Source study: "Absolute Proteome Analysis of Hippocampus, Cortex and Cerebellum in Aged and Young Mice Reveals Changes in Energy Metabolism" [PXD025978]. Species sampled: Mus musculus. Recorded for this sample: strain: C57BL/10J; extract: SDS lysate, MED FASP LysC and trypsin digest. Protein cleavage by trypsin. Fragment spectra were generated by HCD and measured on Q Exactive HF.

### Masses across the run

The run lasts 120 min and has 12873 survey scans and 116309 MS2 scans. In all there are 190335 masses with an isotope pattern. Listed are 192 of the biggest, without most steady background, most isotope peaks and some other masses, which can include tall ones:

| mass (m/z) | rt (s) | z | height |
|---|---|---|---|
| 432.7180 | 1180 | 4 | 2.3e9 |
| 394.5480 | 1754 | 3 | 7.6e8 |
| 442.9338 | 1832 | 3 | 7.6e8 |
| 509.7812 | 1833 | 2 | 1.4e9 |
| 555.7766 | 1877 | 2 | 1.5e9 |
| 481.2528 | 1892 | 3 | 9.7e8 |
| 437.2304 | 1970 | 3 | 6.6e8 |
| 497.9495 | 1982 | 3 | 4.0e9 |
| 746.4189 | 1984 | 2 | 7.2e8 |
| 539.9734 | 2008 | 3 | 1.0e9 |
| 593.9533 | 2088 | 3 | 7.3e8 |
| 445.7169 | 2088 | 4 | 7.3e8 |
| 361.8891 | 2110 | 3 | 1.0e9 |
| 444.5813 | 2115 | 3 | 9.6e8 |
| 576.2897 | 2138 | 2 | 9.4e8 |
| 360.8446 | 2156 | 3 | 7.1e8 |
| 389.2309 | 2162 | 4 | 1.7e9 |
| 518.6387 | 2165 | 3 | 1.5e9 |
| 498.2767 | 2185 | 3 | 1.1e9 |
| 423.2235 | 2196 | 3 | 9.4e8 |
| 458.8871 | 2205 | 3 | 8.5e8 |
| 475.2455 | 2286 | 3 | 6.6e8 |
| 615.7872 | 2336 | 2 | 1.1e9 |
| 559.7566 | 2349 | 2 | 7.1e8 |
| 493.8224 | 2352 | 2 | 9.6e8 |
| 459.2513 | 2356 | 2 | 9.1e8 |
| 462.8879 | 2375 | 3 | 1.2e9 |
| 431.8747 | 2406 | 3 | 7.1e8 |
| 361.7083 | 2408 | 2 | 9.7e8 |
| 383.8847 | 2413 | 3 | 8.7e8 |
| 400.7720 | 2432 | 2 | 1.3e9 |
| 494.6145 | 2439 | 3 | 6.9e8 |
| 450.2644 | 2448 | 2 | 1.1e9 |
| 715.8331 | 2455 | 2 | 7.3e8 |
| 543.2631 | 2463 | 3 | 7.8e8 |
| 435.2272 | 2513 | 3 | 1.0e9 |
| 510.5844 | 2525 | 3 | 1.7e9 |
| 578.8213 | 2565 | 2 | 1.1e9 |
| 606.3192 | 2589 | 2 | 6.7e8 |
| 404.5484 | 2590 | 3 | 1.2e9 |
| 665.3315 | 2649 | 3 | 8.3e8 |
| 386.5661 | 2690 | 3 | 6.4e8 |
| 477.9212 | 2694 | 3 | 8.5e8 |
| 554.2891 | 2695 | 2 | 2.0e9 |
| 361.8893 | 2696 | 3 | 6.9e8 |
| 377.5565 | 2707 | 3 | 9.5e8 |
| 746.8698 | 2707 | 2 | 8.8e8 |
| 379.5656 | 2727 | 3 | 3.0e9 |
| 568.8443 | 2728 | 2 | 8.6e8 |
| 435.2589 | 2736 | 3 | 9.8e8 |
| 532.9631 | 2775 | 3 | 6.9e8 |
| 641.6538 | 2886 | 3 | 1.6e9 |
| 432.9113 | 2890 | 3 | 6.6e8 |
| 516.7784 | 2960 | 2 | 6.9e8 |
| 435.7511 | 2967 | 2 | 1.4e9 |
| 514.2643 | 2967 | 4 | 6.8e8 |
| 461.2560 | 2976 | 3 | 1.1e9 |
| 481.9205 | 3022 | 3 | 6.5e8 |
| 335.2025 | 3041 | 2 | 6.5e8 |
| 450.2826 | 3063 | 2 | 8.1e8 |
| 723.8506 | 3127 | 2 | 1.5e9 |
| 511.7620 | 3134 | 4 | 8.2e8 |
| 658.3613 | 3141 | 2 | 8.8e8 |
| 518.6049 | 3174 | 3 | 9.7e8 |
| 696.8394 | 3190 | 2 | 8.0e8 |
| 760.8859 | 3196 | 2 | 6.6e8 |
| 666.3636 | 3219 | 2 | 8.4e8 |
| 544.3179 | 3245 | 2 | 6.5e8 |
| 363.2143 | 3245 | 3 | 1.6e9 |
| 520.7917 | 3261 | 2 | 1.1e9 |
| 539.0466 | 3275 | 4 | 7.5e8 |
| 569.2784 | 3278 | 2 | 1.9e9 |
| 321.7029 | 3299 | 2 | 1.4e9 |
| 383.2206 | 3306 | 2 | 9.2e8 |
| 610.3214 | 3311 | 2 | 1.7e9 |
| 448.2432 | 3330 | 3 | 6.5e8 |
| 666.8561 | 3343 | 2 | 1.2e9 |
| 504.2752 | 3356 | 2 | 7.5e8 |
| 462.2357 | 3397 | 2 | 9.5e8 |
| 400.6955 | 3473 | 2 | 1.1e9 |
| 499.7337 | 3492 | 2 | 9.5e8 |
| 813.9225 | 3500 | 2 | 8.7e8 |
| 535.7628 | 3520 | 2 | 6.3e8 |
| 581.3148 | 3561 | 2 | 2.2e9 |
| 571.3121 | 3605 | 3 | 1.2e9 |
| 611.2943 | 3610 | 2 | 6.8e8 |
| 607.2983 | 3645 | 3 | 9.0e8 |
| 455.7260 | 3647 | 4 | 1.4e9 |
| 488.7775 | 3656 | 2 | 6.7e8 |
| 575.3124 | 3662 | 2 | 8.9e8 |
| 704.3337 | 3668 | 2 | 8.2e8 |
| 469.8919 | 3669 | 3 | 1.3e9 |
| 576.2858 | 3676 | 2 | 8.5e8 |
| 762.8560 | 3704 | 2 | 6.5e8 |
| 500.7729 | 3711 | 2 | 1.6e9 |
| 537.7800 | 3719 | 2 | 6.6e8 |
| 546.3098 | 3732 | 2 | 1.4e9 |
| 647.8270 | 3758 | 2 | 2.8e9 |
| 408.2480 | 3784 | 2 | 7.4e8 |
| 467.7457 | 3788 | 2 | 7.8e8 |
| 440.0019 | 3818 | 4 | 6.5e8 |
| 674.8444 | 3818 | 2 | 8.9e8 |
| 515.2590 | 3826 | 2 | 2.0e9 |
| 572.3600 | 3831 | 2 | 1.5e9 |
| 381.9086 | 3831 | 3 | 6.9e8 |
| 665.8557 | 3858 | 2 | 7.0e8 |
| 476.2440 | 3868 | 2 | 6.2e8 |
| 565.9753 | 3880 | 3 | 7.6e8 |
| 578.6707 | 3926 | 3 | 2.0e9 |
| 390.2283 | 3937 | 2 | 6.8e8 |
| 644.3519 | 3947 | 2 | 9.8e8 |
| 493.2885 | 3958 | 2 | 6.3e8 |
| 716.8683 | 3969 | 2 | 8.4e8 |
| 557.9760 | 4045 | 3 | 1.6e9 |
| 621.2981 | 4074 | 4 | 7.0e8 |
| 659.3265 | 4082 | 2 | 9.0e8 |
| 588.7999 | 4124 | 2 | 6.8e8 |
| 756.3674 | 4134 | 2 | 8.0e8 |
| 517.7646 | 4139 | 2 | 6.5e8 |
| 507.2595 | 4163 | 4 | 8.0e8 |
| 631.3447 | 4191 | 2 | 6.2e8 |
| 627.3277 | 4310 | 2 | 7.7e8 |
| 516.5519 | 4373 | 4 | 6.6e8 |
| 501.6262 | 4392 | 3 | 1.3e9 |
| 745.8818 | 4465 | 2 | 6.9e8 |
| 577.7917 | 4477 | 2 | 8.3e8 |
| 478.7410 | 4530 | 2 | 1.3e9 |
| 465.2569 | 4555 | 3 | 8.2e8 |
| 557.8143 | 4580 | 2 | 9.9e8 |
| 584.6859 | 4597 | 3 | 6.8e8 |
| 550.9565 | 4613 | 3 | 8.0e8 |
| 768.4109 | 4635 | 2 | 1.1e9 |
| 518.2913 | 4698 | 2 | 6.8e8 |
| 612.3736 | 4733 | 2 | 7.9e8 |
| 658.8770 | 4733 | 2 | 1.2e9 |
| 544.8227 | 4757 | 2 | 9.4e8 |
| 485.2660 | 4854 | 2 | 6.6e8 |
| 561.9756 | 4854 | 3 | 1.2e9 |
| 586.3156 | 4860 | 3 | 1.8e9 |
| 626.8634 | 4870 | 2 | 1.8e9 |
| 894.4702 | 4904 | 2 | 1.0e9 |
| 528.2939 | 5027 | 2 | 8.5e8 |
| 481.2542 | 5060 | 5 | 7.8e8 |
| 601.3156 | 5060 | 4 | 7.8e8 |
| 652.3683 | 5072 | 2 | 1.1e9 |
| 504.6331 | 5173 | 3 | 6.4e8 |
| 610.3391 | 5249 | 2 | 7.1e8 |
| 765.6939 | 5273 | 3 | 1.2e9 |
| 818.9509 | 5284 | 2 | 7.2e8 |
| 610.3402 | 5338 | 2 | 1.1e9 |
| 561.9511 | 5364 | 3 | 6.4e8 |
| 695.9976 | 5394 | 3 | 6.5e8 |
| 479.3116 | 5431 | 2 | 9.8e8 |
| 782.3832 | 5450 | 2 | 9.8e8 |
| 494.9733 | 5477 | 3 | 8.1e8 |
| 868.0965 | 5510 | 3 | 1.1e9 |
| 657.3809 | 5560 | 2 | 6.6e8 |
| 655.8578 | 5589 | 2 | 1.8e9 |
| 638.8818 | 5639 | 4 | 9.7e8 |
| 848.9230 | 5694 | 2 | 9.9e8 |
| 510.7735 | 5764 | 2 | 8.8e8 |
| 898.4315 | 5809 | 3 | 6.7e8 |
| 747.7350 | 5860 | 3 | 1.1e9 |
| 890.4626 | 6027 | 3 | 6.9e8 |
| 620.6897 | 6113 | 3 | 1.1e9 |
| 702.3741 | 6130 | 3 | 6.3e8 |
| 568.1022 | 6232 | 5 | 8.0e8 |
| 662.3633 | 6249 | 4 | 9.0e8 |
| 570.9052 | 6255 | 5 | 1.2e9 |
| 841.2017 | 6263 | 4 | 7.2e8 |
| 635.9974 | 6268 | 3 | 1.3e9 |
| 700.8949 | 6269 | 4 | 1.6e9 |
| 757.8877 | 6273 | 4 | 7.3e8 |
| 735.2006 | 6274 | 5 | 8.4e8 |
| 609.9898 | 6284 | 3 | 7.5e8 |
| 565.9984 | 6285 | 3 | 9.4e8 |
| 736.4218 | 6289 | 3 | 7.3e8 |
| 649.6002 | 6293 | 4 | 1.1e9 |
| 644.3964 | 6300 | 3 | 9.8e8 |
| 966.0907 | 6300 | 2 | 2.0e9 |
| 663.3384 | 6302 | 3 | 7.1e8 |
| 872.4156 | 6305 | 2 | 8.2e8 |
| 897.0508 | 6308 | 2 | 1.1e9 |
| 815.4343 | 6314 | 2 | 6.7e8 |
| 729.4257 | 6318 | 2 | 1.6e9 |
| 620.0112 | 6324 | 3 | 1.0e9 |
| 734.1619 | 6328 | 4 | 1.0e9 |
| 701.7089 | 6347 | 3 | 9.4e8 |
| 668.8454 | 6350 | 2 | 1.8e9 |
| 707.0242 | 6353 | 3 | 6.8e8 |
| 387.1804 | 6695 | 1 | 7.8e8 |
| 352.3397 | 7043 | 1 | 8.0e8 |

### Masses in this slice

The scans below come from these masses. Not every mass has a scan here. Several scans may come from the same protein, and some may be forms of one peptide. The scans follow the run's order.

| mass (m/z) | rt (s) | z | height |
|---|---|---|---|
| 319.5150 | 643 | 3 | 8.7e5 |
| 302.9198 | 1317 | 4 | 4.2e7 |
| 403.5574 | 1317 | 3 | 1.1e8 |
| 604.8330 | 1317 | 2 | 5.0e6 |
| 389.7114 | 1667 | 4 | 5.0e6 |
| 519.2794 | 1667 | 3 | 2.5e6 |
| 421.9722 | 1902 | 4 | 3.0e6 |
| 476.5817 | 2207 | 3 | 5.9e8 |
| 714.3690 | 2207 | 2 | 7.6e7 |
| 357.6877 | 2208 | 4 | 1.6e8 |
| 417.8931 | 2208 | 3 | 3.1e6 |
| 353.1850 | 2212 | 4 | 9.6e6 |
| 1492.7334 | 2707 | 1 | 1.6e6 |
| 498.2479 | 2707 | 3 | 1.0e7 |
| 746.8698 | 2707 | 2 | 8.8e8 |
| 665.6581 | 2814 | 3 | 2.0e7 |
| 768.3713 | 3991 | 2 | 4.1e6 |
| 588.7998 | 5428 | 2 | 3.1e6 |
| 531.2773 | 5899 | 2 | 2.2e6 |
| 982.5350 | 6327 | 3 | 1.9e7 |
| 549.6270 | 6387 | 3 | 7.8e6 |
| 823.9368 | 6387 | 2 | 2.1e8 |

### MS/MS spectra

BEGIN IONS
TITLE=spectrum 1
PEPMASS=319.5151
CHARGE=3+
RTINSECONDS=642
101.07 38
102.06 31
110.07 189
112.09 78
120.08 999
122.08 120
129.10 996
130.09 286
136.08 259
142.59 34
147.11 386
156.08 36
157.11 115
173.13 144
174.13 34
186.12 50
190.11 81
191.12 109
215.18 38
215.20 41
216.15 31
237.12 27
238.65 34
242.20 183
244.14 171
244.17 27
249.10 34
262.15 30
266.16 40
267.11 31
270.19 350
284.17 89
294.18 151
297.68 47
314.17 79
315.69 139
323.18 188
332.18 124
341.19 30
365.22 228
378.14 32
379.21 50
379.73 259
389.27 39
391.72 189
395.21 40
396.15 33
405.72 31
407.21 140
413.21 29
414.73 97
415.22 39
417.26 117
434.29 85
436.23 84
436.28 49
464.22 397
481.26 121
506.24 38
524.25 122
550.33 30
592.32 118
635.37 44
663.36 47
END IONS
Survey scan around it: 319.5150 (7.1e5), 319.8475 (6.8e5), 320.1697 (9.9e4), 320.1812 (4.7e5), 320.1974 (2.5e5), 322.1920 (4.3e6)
Match: RSYGKAFK
Reliability: confident
Protein: 2',3'-cyclic-nucleotide 3'-phosphodiesterase (Cnp, P16330)
Fragment ions: imm(R-NH3) 112.09 | imm(F) 120.08 | y1-H2O 129.10 | y1-NH3 130.09 | imm(Y) 136.08 | y1 147.11 | internal GK 186.12 | a2 216.15 | y4-NH3 2+ 238.65 | b2 244.14 | y2 294.18 | b6-H2O 2+ 323.18 | b6 2+ 332.18 | y3 365.22 | a3 379.21 | y7-H2O 2+ 391.72 | b7 2+ 405.72 | b3 407.21 | b4 464.22 | y5 550.33 | b5 592.32 | a6 635.37 | b6 663.36

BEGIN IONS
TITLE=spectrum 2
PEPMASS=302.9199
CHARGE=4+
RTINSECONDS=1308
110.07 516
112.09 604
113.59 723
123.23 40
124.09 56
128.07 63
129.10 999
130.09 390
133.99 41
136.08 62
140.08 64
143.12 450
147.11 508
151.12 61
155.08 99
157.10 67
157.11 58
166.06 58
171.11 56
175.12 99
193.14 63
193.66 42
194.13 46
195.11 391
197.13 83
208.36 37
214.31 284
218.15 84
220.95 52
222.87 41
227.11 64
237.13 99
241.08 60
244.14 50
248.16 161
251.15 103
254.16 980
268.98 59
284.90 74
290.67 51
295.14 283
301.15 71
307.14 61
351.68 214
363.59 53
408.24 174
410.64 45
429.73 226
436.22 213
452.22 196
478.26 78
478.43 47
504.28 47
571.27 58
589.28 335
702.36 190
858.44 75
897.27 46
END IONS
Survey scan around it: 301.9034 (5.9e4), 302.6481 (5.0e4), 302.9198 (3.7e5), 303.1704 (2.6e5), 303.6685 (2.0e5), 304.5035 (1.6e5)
Match: RPPGVLHCTTK
Reliability: confident
Protein: 2',3'-cyclic-nucleotide 3'-phosphodiesterase (Cnp, P16330)
Fragment ions: imm(H) 110.07 | imm(R-NH3) 112.09 | y1-H2O 129.10 | y1-NH3 130.09 | y1 147.11 | internal PG 155.08 | internal GV 157.10 | internal PP 195.11 | b2-NH3 237.13 | internal HC 241.08 | y2 248.16 | internal LH 251.15 | b2 254.16 | y5 2+ 295.14 | y6 2+ 351.68 | b4 408.24 | y8 2+ 429.73 | y4 452.22 | y9 2+ 478.26 | y5-H2O 571.27 | y5 589.28 | y6 702.36 | y8 858.44

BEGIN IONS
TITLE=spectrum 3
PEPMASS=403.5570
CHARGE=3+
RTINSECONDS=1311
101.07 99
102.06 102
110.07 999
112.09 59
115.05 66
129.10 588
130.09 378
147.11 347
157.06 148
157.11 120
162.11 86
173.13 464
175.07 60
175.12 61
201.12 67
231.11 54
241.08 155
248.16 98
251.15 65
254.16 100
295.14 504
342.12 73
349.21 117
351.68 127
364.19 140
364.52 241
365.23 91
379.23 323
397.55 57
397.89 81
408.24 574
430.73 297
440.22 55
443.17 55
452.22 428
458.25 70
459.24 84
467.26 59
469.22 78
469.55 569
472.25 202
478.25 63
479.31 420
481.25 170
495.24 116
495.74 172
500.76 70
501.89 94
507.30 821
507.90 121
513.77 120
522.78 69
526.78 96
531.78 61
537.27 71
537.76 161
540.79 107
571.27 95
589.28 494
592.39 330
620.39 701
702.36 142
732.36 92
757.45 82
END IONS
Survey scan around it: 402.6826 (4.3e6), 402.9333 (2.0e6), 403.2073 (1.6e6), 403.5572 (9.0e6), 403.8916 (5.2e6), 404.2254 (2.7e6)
The same neutral mass as scan 2, in a different charge state and at about the same time. The peaks in common include that scan's y1, y2, y4, y5, y5 2+, y6, y6 2+ and y9 2+.
Match: RPPGVLHCTTK
Reliability: confident
Protein: 2',3'-cyclic-nucleotide 3'-phosphodiesterase (Cnp, P16330)
Fragment ions: imm(H) 110.07 | imm(R-NH3) 112.09 | y1-H2O 129.10 | y1-NH3 130.09 | y1 147.11 | internal HC 241.08 | y2 248.16 | internal LH 251.15 | b2 254.16 | y5 2+ 295.14 | internal HCT 342.12 | y3 349.21 | y6 2+ 351.68 | b7 2+ 379.23 | p-H2O 3+ 397.55 | p-H2O 3+ isotope 397.89 | b4 408.24 | b8 2+ 430.73 | internal HCTT 443.17 | y4 452.22 | b9-H2O 2+ 472.25 | y9 2+ 478.25 | a5 479.31 | b9 2+ 481.25 | b5 507.30 | b10-H2O 2+ 522.78 | y10 2+ 526.78 | b10 2+ 531.78 | y5-H2O 571.27 | y5 589.28 | a6 592.39 | b6 620.39 | y6 702.36 | b7 757.45

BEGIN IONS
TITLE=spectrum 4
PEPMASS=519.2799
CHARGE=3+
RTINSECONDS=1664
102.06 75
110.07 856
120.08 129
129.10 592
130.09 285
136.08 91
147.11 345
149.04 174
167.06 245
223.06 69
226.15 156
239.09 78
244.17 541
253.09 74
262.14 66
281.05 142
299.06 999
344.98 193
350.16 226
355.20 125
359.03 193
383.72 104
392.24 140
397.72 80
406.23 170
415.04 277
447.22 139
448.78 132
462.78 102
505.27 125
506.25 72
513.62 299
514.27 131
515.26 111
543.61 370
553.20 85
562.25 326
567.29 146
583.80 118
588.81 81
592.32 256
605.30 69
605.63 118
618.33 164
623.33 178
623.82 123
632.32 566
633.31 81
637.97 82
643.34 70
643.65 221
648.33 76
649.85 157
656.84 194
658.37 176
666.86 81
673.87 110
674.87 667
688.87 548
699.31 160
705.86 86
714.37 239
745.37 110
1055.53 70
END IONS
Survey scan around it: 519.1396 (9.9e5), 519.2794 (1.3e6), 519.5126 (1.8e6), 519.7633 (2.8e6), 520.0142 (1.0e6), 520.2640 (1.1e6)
Match: KELRHFISGDEPK
Reliability: confident
Protein: 2',3'-cyclic-nucleotide 3'-phosphodiesterase (Cnp, P16330)
Fragment ions: imm(E) 102.06 | imm(H) 110.07 | imm(F) 120.08 | y1-H2O 129.10 | y1-NH3 130.09 | y1 147.11 | y2-H2O 226.15 | y2 244.17 | y3-H2O 355.20 | b6-NH3 2+ 397.72 | b6 2+ 406.23 | b7 2+ 462.78 | y9-H2O 2+ 506.25 | y9 2+ 515.26 | b10-NH3 2+ 583.80 | b10 2+ 592.32 | b11-NH3 2+ 648.33 | y11 2+ 649.85 | b11 2+ 656.84 | y12-NH3 2+ 705.86 | y12 2+ 714.37 | y7 745.37

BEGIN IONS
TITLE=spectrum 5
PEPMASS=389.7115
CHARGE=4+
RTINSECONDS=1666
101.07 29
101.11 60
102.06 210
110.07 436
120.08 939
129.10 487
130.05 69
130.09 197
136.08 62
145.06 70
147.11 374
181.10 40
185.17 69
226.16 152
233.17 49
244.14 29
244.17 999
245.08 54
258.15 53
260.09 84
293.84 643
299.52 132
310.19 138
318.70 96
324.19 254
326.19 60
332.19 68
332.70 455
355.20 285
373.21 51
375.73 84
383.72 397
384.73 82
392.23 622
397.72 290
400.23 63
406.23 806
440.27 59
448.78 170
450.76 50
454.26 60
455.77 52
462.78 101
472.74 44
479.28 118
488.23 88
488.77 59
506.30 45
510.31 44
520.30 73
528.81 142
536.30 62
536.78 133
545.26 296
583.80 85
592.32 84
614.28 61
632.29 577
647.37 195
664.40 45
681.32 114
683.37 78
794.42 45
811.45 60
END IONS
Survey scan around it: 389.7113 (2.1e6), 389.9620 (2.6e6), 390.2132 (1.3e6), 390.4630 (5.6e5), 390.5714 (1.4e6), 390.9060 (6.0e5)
The same neutral mass as scan 4, in a different charge state and at about the same time. Recurring here: scan 4's b6 2+, b7 2+, b10 2+, y1 and y2.
Match: KELRHFISGDEPK
Reliability: confident
Protein: 2',3'-cyclic-nucleotide 3'-phosphodiesterase (Cnp, P16330)
Fragment ions: a1 101.11 | imm(E) 102.06 | imm(H) 110.07 | imm(F) 120.08 | y1-H2O 129.10 | y1-NH3 130.09 | internal SG 145.06 | y1 147.11 | y2-H2O 226.16 | y2 244.17 | internal DE 245.08 | b2 258.15 | internal SGD 260.09 | b5-NH3 2+ 324.19 | b5 2+ 332.70 | y3-H2O 355.20 | y3 373.21 | b6-NH3 2+ 397.72 | b6 2+ 406.23 | b7-NH3 2+ 454.26 | b7 2+ 462.78 | y4 488.23 | b8 2+ 506.30 | b4-NH3 510.31 | internal ELRH 536.30 | y5 545.26 | b10-NH3 2+ 583.80 | b10 2+ 592.32 | y6-H2O 614.28 | y6 632.29 | b5-NH3 647.37 | b5 664.40 | b6-NH3 794.42 | b6 811.45

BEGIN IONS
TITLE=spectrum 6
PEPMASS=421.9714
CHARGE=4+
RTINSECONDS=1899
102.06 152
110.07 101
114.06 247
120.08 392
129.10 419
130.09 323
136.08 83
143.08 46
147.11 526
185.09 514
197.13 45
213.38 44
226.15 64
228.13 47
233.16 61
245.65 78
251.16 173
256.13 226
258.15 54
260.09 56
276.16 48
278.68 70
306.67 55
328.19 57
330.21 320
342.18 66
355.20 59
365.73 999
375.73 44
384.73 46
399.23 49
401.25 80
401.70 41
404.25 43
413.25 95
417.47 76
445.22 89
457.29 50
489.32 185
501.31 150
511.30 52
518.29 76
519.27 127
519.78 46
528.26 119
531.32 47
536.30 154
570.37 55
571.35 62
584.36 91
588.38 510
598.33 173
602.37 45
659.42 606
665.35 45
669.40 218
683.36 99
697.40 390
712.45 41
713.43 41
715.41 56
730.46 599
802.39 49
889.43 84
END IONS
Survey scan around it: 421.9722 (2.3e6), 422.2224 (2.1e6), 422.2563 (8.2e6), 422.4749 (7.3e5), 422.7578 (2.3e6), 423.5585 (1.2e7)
Match: ELRHFISGDEPKEK
Reliability: confident
Protein: 2',3'-cyclic-nucleotide 3'-phosphodiesterase (Cnp, P16330)
Fragment ions: a1 102.06 | imm(H) 110.07 | imm(F) 120.08 | y1-H2O 129.10 | y1-NH3 130.09 | y1 147.11 | y4 2+ 251.16 | y2-H2O 258.15 | internal SGD 260.09 | y2 276.16 | y5-H2O 2+ 306.67 | b5 2+ 342.18 | internal EPK 355.20 | b3 399.23 | y7 2+ 401.70 | y3 404.25 | p-H2O 4+ 417.47 | y8 2+ 445.22 | y4 501.31 | b4-H2O 518.29 | b4-NH3 519.27 | b9 2+ 528.26 | b4 536.30 | b5-H2O 665.35 | b5 683.36 | y7 802.39 | y8 889.43

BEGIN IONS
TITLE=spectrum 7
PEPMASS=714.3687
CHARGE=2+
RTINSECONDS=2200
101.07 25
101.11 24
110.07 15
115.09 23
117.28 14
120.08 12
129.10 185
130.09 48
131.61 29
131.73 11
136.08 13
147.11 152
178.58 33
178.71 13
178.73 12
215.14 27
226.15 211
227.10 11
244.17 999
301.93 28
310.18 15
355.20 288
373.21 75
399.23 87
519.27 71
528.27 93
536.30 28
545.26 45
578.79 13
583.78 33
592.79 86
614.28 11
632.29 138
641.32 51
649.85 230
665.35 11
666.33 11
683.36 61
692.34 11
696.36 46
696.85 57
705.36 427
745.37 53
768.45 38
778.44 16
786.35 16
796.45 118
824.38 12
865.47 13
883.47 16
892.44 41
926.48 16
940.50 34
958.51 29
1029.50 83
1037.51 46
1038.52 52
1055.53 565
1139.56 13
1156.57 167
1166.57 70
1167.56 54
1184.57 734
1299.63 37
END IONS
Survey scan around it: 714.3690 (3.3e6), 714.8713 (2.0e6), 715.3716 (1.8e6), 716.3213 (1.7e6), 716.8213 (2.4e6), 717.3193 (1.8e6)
Against scan 5, the neutral mass is about 128.09 Da lighter. The peaks in common include that scan's y1, y2, y3, y5 and y6. Shifted by that mass, divided by the ion's charge: that scan's b5 to 536.30 (b4 here), b6 to 683.36 (b5 here), b10 2+ to 528.27 (b9 2+ here).
Match: ELRHFISGDEPK
Reliability: confident
Protein: 2',3'-cyclic-nucleotide 3'-phosphodiesterase (Cnp, P16330)
Fragment ions: imm(K) 101.11 | imm(H) 110.07 | imm(F) 120.08 | y1-H2O 129.10 | y1-NH3 130.09 | y1 147.11 | a2 215.14 | y2-H2O 226.15 | internal EP 227.10 | y2 244.17 | y3-H2O 355.20 | y3 373.21 | b3 399.23 | b4-NH3 519.27 | b9 2+ 528.27 | b4 536.30 | y5 545.26 | b10-H2O 2+ 583.78 | b10 2+ 592.79 | y6-H2O 614.28 | y6 632.29 | y11 2+ 649.85 | b5-H2O 665.35 | b5-NH3 666.33 | b5 683.36 | p-H2O 2+ 705.36 | y7 745.37 | a6 768.45 | b6-H2O 778.44 | b6 796.45 | b7-H2O 865.47 | b7 883.47 | y8 892.44 | b8 940.50 | y9 1029.50 | b9-H2O 1037.51 | b9-H2O isotope 1038.52 | b9 1055.53 | a10 1156.57 | b10-NH3 1167.56 | b10 1184.57

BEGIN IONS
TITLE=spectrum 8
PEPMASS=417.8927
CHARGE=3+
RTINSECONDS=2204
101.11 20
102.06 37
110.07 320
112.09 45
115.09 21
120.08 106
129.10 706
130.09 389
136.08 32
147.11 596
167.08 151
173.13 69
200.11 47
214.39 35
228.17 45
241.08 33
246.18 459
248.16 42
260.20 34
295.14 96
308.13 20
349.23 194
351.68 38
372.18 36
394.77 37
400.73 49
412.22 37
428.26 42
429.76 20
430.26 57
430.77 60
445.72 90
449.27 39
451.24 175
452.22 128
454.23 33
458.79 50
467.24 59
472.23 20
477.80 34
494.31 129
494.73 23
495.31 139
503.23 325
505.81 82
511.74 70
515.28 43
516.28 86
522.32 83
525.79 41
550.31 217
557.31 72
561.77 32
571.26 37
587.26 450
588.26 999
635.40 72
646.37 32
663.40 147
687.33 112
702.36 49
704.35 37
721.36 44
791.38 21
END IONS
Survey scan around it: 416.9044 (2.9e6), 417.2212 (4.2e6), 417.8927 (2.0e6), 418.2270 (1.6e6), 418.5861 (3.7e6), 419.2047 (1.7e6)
Compared with scan 2, the neutral mass is about 43.01 Da heavier. Recurring here: scan 2's y1, y2, y5 2+, y6 and y6 2+. Shifted by that mass: that scan's b4 to 451.24.
Match: [+43.0058]-RPPGVLHCTTK
Reliability: leaning
Protein: 2',3'-cyclic-nucleotide 3'-phosphodiesterase (Cnp, P16330), if the peptide is right
Fragment ions: imm(K) 101.11 | imm(H) 110.07 | imm(R-NH3) 112.09 | y1-H2O 129.10 | y1-NH3 130.09 | y1 147.11 | b1 200.11 | y2 248.16 | y5 2+ 295.14 | y6 2+ 351.68 | b7 2+ 400.73 | p-NH3 3+ 412.22 | b4 451.24 | a5 522.32 | b5 550.31 | y5-H2O 571.26 | a6 635.40 | b6-NH3 646.37 | b6 663.40 | y6 702.36

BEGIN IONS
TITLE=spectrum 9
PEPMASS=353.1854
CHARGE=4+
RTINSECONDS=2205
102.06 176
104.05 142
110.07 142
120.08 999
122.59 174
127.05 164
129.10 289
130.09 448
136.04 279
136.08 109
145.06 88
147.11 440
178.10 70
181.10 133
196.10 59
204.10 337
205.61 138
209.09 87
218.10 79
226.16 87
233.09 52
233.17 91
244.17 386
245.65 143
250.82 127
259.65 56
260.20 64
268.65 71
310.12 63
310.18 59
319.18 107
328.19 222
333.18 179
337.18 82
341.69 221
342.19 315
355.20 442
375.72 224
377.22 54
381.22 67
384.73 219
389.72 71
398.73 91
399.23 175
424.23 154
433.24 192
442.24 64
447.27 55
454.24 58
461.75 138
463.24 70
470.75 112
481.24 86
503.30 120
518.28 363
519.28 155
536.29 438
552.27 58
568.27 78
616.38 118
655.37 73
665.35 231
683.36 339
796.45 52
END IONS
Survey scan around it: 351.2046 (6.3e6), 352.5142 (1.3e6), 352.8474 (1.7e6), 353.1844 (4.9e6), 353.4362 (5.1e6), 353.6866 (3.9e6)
Relative to scan 7, the neutral mass is about 18.01 Da lighter. Recurring here: scan 7's b3, b4, b5, b6, y1 and y2. Moved by the same mass: that scan's y3 to 355.20.
Match: ELRHFISGDE[-18.0106]PK
Reliability: tentative
Could also be: ELRHFISGD[-18.0106]EPK [doubtful]; ELRHFIS[-18.0106]GDEPK [doubtful]
Positional isomers that this scan does not fully resolve.
Protein: 2',3'-cyclic-nucleotide 3'-phosphodiesterase (Cnp, P16330)
Fragment ions under the best match: a1 102.06 | imm(H) 110.07 | imm(F) 120.08 | y2 2+ 122.59 | internal SG-H2O 127.05 | y1-H2O 129.10 | y1-NH3 130.09 | internal SG 145.06 | y1 147.11 | y3 2+ 178.10 | internal E[-18.0106]P-CO 181.10 | internal E[-18.0106]P 209.09 | y2-H2O 226.16 | y2 244.17 | b4-H2O 2+ 259.65 | b4 2+ 268.65 | b5-H2O 2+ 333.18 | b5 2+ 342.19 | y3 355.20 | b3-H2O 381.22 | b6-H2O 2+ 389.72 | b6 2+ 398.73 | b3 399.23 | b7-H2O 2+ 433.24 | b7 2+ 442.24 | b8-H2O 2+ 461.75 | b8 2+ 470.75 | b4-H2O 518.28 | b4 536.29 | a5 655.37 | b5-H2O 665.35 | b5 683.36 | b6 796.45

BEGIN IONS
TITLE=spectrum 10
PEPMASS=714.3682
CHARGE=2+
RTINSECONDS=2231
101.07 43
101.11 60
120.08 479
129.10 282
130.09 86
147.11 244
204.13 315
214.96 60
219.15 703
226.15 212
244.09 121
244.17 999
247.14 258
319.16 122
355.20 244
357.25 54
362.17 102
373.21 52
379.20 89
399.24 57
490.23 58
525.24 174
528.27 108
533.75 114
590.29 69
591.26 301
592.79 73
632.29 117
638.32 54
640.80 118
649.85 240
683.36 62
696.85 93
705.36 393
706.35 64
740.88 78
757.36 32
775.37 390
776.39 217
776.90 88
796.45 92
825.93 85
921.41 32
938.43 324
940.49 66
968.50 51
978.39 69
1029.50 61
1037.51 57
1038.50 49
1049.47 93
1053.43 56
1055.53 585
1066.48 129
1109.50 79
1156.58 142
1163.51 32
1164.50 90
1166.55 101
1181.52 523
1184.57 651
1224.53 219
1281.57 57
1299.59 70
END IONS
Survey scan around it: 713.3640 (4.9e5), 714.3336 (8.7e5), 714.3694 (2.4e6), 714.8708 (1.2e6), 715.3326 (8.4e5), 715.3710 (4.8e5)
Same precursor as scan 7. The peaks in common include that scan's b10, b10 2+, y1, y2, y3, y6, y9 and y11 2+.
Match: ELRHFISGDEPK
Reliability: confident
Protein: 2',3'-cyclic-nucleotide 3'-phosphodiesterase (Cnp, P16330)
Fragment ions: imm(K) 101.11 | imm(F) 120.08 | y1-H2O 129.10 | y1-NH3 130.09 | y1 147.11 | y2-H2O 226.15 | y2 244.17 | y3-H2O 355.20 | y3 373.21 | b3 399.24 | b9 2+ 528.27 | b10 2+ 592.79 | y6 632.29 | y11 2+ 649.85 | b5 683.36 | p-H2O 2+ 705.36 | b6 796.45 | y9 1029.50 | b9-H2O 1037.51 | b9-NH3 1038.50 | b9 1055.53 | a10 1156.58 | b10-H2O 1166.55 | b10 1184.57

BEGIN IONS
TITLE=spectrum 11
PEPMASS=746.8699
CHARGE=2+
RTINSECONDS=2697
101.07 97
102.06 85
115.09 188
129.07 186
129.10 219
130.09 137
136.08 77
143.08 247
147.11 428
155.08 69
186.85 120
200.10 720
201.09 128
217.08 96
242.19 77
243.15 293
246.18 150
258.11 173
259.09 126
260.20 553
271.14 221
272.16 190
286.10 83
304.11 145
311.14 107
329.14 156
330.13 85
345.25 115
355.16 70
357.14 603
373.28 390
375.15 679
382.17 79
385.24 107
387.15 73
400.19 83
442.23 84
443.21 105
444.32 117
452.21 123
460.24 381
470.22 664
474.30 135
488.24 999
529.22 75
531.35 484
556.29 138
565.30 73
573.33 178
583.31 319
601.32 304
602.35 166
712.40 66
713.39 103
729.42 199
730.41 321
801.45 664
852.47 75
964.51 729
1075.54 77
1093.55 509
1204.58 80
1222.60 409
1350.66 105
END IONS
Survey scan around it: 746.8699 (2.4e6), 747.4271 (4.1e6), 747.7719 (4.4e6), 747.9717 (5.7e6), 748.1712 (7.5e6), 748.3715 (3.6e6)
Match: AAGAEEYAQQEVVK
Reliability: confident
Protein: 2',3'-cyclic-nucleotide 3'-phosphodiesterase (Cnp, P16330)
Fragment ions: imm(Q) 101.07 | imm(E) 102.06 | a2 115.09 | y1-H2O 129.10 | y1-NH3 130.09 | imm(Y) 136.08 | b2 143.08 | y1 147.11 | b3 200.10 | a4 243.15 | y2 246.18 | internal GAE 258.11 | b4 271.14 | internal AGAE 329.14 | internal AEE 330.13 | y3 345.25 | b5-H2O 382.17 | internal GAEE 387.15 | y4 474.30 | b6 529.22 | y5 602.35 | y6-H2O 712.40 | y6-NH3 713.39 | y6 730.41 | y7 801.45 | y8 964.51 | y9-H2O 1075.54 | y9 1093.55 | y10-H2O 1204.58 | y10 1222.60 | y12 1350.66

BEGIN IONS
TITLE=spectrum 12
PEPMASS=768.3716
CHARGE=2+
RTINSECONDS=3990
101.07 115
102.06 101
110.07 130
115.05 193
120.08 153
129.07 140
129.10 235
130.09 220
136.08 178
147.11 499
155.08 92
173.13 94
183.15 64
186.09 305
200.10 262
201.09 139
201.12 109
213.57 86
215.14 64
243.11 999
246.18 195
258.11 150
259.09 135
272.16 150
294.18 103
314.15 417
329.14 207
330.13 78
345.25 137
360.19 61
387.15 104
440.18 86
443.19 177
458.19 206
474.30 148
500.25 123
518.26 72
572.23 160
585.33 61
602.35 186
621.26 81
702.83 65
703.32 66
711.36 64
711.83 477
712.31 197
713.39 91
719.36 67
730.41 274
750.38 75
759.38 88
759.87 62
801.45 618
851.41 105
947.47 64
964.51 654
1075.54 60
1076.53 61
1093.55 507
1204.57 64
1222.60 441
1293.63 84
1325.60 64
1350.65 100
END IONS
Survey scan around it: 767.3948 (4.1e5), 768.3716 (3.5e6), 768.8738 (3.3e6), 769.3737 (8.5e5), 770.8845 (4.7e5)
Against scan 11, the neutral mass is about 43.00 Da heavier. Shared peaks include scan 11's y4, y5, y6, y7, y8, y9, y10 and y12. Shifted by that mass: that scan's b2 to 186.09, b3 to 243.11, b4 to 314.15, b6 to 572.23.
Match: [+43.0058]-AAGAEEYAQQEVVK
Reliability: fairly confident
Protein: 2',3'-cyclic-nucleotide 3'-phosphodiesterase (Cnp, P16330)
Fragment ions: imm(Q) 101.07 | imm(E) 102.06 | b1 115.05 | internal AG 129.07 | y1-H2O 129.10 | y1-NH3 130.09 | imm(Y) 136.08 | y1 147.11 | b2 186.09 | internal AQ 200.10 | internal AE 201.09 | b3 243.11 | y2 246.18 | internal QE 258.11 | internal EE 259.09 | b4 314.15 | internal AGAE 329.14 | internal AEE 330.13 | y3 345.25 | internal GAEE 387.15 | b5 443.19 | y4 474.30 | b6 572.23 | y5-NH3 585.33 | y5 602.35 | y6-NH3 713.39 | y6 730.41 | y7 801.45 | y8 964.51 | y9-H2O 1075.54 | y9-NH3 1076.53 | y9 1093.55 | y10 1222.60 | y11 1293.63 | y12 1350.65

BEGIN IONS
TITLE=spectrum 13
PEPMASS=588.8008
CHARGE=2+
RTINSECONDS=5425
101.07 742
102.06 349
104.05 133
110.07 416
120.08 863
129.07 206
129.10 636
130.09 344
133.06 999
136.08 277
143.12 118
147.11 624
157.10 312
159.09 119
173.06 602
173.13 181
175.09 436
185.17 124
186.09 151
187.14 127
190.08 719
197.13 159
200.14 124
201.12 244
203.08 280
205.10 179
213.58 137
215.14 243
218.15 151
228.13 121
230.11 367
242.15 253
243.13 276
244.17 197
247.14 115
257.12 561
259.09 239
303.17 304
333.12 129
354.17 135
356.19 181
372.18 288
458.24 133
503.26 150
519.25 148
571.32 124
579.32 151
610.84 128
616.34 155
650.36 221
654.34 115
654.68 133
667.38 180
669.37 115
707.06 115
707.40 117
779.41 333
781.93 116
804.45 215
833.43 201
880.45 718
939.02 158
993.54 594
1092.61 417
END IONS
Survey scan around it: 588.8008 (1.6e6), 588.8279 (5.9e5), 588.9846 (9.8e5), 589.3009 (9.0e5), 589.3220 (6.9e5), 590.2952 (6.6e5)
Match: AGQVFLEELGN
Reliability: confident
Protein: 2',3'-cyclic-nucleotide 3'-phosphodiesterase (Cnp, P16330)
Fragment ions: a2 101.07 | imm(E) 102.06 | imm(F) 120.08 | b2 129.07 | y1 133.06 | y2-NH3 173.06 | y2 190.08 | b3 257.12 | y3 303.17 | internal LEE-H2O 354.17 | b4 356.19 | internal LEE 372.18 | b5 503.26 | internal FLEE 519.25 | b6 616.34

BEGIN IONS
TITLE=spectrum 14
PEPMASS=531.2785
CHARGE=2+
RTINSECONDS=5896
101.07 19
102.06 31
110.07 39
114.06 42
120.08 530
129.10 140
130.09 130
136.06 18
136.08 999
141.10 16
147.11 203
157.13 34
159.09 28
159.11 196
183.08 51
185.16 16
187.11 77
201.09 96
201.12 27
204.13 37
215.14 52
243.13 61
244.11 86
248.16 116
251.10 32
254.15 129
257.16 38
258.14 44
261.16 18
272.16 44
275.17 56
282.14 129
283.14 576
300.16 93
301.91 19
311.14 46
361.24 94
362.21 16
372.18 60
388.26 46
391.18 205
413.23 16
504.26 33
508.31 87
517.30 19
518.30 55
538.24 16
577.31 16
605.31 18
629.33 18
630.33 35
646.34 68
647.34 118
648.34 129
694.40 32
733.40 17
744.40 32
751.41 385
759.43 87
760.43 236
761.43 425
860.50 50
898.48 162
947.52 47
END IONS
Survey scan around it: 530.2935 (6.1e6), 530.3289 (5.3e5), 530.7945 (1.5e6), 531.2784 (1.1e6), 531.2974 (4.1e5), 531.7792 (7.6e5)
Match: YFGWFLTK
Reliability: confident
Protein: 2',3'-cyclic-nucleotide 3'-phosphodiesterase (Cnp, P16330)
Fragment ions: imm(F) 120.08 | y1-H2O 129.10 | y1-NH3 130.09 | imm(Y) 136.08 | y1 147.11 | imm(W) 159.09 | internal LT 215.14 | internal GW 244.11 | y2 248.16 | internal FL 261.16 | a2 283.14 | b2 311.14 | y3 361.24 | internal FLT 362.21 | internal FGW 391.18 | internal GWFL 504.26 | y4 508.31 | internal FGWF 538.24 | y5 694.40 | y6-H2O 733.40 | y6 751.41 | y7 898.48

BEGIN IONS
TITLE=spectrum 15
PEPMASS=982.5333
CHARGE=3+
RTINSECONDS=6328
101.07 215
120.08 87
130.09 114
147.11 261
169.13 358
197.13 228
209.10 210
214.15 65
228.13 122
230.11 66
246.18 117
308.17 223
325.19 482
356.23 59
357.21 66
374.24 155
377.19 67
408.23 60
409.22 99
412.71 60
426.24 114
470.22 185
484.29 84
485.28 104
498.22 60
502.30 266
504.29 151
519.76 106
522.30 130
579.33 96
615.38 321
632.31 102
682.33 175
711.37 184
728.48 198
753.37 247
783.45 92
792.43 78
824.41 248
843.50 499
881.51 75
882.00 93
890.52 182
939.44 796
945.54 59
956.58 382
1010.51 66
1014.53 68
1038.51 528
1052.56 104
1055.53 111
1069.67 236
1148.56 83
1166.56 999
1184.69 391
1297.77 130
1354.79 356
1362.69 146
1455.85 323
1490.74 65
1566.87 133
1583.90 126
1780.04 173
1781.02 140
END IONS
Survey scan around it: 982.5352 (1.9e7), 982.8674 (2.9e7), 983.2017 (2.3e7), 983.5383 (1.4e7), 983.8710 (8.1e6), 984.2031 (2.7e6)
Match: AHVTLGCAADVQPVQTGLDLLDILQQVK
Reliability: confident
Protein: 2',3'-cyclic-nucleotide 3'-phosphodiesterase (Cnp, P16330)
Fragment ions: imm(Q) 101.07 | y1-NH3 130.09 | y1 147.11 | internal PV-CO 169.13 | internal PV 197.13 | b2 209.10 | internal VQ 228.13 | internal QT 230.11 | y2 246.18 | b3 308.17 | internal VQP 325.19 | y3-NH3 357.21 | y3 374.24 | b8 2+ 377.19 | b4 409.22 | b9 2+ 412.71 | internal PVQT 426.24 | b10 2+ 470.22 | y4-H2O 484.29 | y4-NH3 485.28 | y4 502.30 | b5-H2O 504.29 | b11 2+ 519.76 | b5 522.30 | b6 579.33 | y5 615.38 | b13 2+ 632.31 | b7 682.33 | b8 753.37 | y14-H2O 2+ 783.45 | b9 824.41 | y7 843.50 | y16-H2O 2+ 881.51 | y16-NH3 2+ 882.00 | y16 2+ 890.52 | b10 939.44 | y17-H2O 2+ 945.54 | y8 956.58 | a11 1010.51 | b11 1038.51 | y9 1069.67 | b12-H2O 1148.56 | b12 1166.56 | y10 1184.69 | y11 1297.77 | y12 1354.79 | b14 1362.69 | y13 1455.85 | b15 1490.74 | y14-NH3 1566.87 | y14 1583.90 | y16 1780.04

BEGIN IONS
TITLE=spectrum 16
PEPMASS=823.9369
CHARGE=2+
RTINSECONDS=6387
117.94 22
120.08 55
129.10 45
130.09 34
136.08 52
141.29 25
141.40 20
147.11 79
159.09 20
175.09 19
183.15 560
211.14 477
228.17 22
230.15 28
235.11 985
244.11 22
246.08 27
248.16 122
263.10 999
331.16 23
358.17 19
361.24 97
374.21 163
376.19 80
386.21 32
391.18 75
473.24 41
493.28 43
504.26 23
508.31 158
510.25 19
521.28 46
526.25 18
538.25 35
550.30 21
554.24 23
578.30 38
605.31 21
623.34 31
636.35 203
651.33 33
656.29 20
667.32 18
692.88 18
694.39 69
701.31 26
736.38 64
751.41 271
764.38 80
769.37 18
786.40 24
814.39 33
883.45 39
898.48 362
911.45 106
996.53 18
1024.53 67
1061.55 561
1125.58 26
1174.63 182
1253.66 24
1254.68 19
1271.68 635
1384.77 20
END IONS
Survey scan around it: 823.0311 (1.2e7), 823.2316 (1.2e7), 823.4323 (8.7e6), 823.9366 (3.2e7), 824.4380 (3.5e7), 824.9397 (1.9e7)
Against scan 14, the neutral mass is about 585.32 Da heavier. Shared peaks include scan 14's y1, y2, y3, y4, y5, y6 and y7.
Match: DFLPLYFGWFLTK
Reliability: confident
Protein: 2',3'-cyclic-nucleotide 3'-phosphodiesterase (Cnp, P16330)
Fragment ions: imm(F) 120.08 | y1-H2O 129.10 | y1-NH3 130.09 | imm(Y) 136.08 | y1 147.11 | imm(W) 159.09 | internal LP-CO 183.15 | internal LP 211.14 | y2-H2O 230.15 | a2 235.11 | internal GW 244.11 | y2 248.16 | b2 263.10 | b3-H2O 358.17 | y3 361.24 | internal PLY 374.21 | b3 376.19 | internal FGW 391.18 | b4 473.24 | internal GWFL 504.26 | y4 508.31 | internal PLYF 521.28 | internal FGWF 538.25 | internal YFGW 554.24 | internal PLYFG 578.30 | y10 2+ 636.35 | y11 2+ 692.88 | y5 694.39 | y6 751.41 | internal PLYFGW 764.38 | y7 898.48 | y8 1061.55 | y9 1174.63 | y10-H2O 1253.66 | y10 1271.68 | y11 1384.77

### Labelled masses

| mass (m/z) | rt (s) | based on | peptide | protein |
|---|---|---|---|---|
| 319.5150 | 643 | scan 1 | RSYGKAFK | Cnp |
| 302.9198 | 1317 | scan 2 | RPPGVLHCTTK | Cnp |
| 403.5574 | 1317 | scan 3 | RPPGVLHCTTK | Cnp |
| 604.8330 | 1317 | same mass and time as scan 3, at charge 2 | RPPGVLHCTTK | Cnp |
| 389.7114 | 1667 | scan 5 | KELRHFISGDEPK | Cnp |
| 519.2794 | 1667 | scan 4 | KELRHFISGDEPK | Cnp |
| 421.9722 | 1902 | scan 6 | ELRHFISGDEPKEK | Cnp |
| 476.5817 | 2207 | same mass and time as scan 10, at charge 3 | ELRHFISGDEPK | Cnp |
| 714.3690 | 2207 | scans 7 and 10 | ELRHFISGDEPK | Cnp |
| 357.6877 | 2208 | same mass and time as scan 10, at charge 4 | ELRHFISGDEPK | Cnp |
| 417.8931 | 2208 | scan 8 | [+43.0058]-RPPGVLHCTTK (uncertain) | Cnp, if the peptide is right |
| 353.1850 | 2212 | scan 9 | ELRHFISGDE[-18.0106]PK (site uncertain) | Cnp |
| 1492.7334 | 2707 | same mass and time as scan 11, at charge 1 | AAGAEEYAQQEVVK | Cnp |
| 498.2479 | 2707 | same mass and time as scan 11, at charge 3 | AAGAEEYAQQEVVK | Cnp |
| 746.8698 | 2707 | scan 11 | AAGAEEYAQQEVVK | Cnp |
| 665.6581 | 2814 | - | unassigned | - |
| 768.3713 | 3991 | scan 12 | [+43.0058]-AAGAEEYAQQEVVK | Cnp |
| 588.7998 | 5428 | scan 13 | AGQVFLEELGN | Cnp |
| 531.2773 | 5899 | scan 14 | YFGWFLTK | Cnp |
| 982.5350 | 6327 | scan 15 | AHVTLGCAADVQPVQTGLDLLDILQQVK | Cnp |
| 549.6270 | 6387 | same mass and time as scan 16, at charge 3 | DFLPLYFGWFLTK | Cnp |
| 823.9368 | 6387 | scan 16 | DFLPLYFGWFLTK | Cnp |

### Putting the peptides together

- Scans 1, 2, 3, 4, 5, 6, 7, 9, 10, 11, 12, 13, 14, 15 and 16: 10 peptides of 2',3'-cyclic-nucleotide 3'-phosphodiesterase (Cnp, P16330). These scans cover residues 183-195, 204-214, 220-234, 244-254, 261-282 and 328-355 of its 420 residues. Scan 8 may belong here too.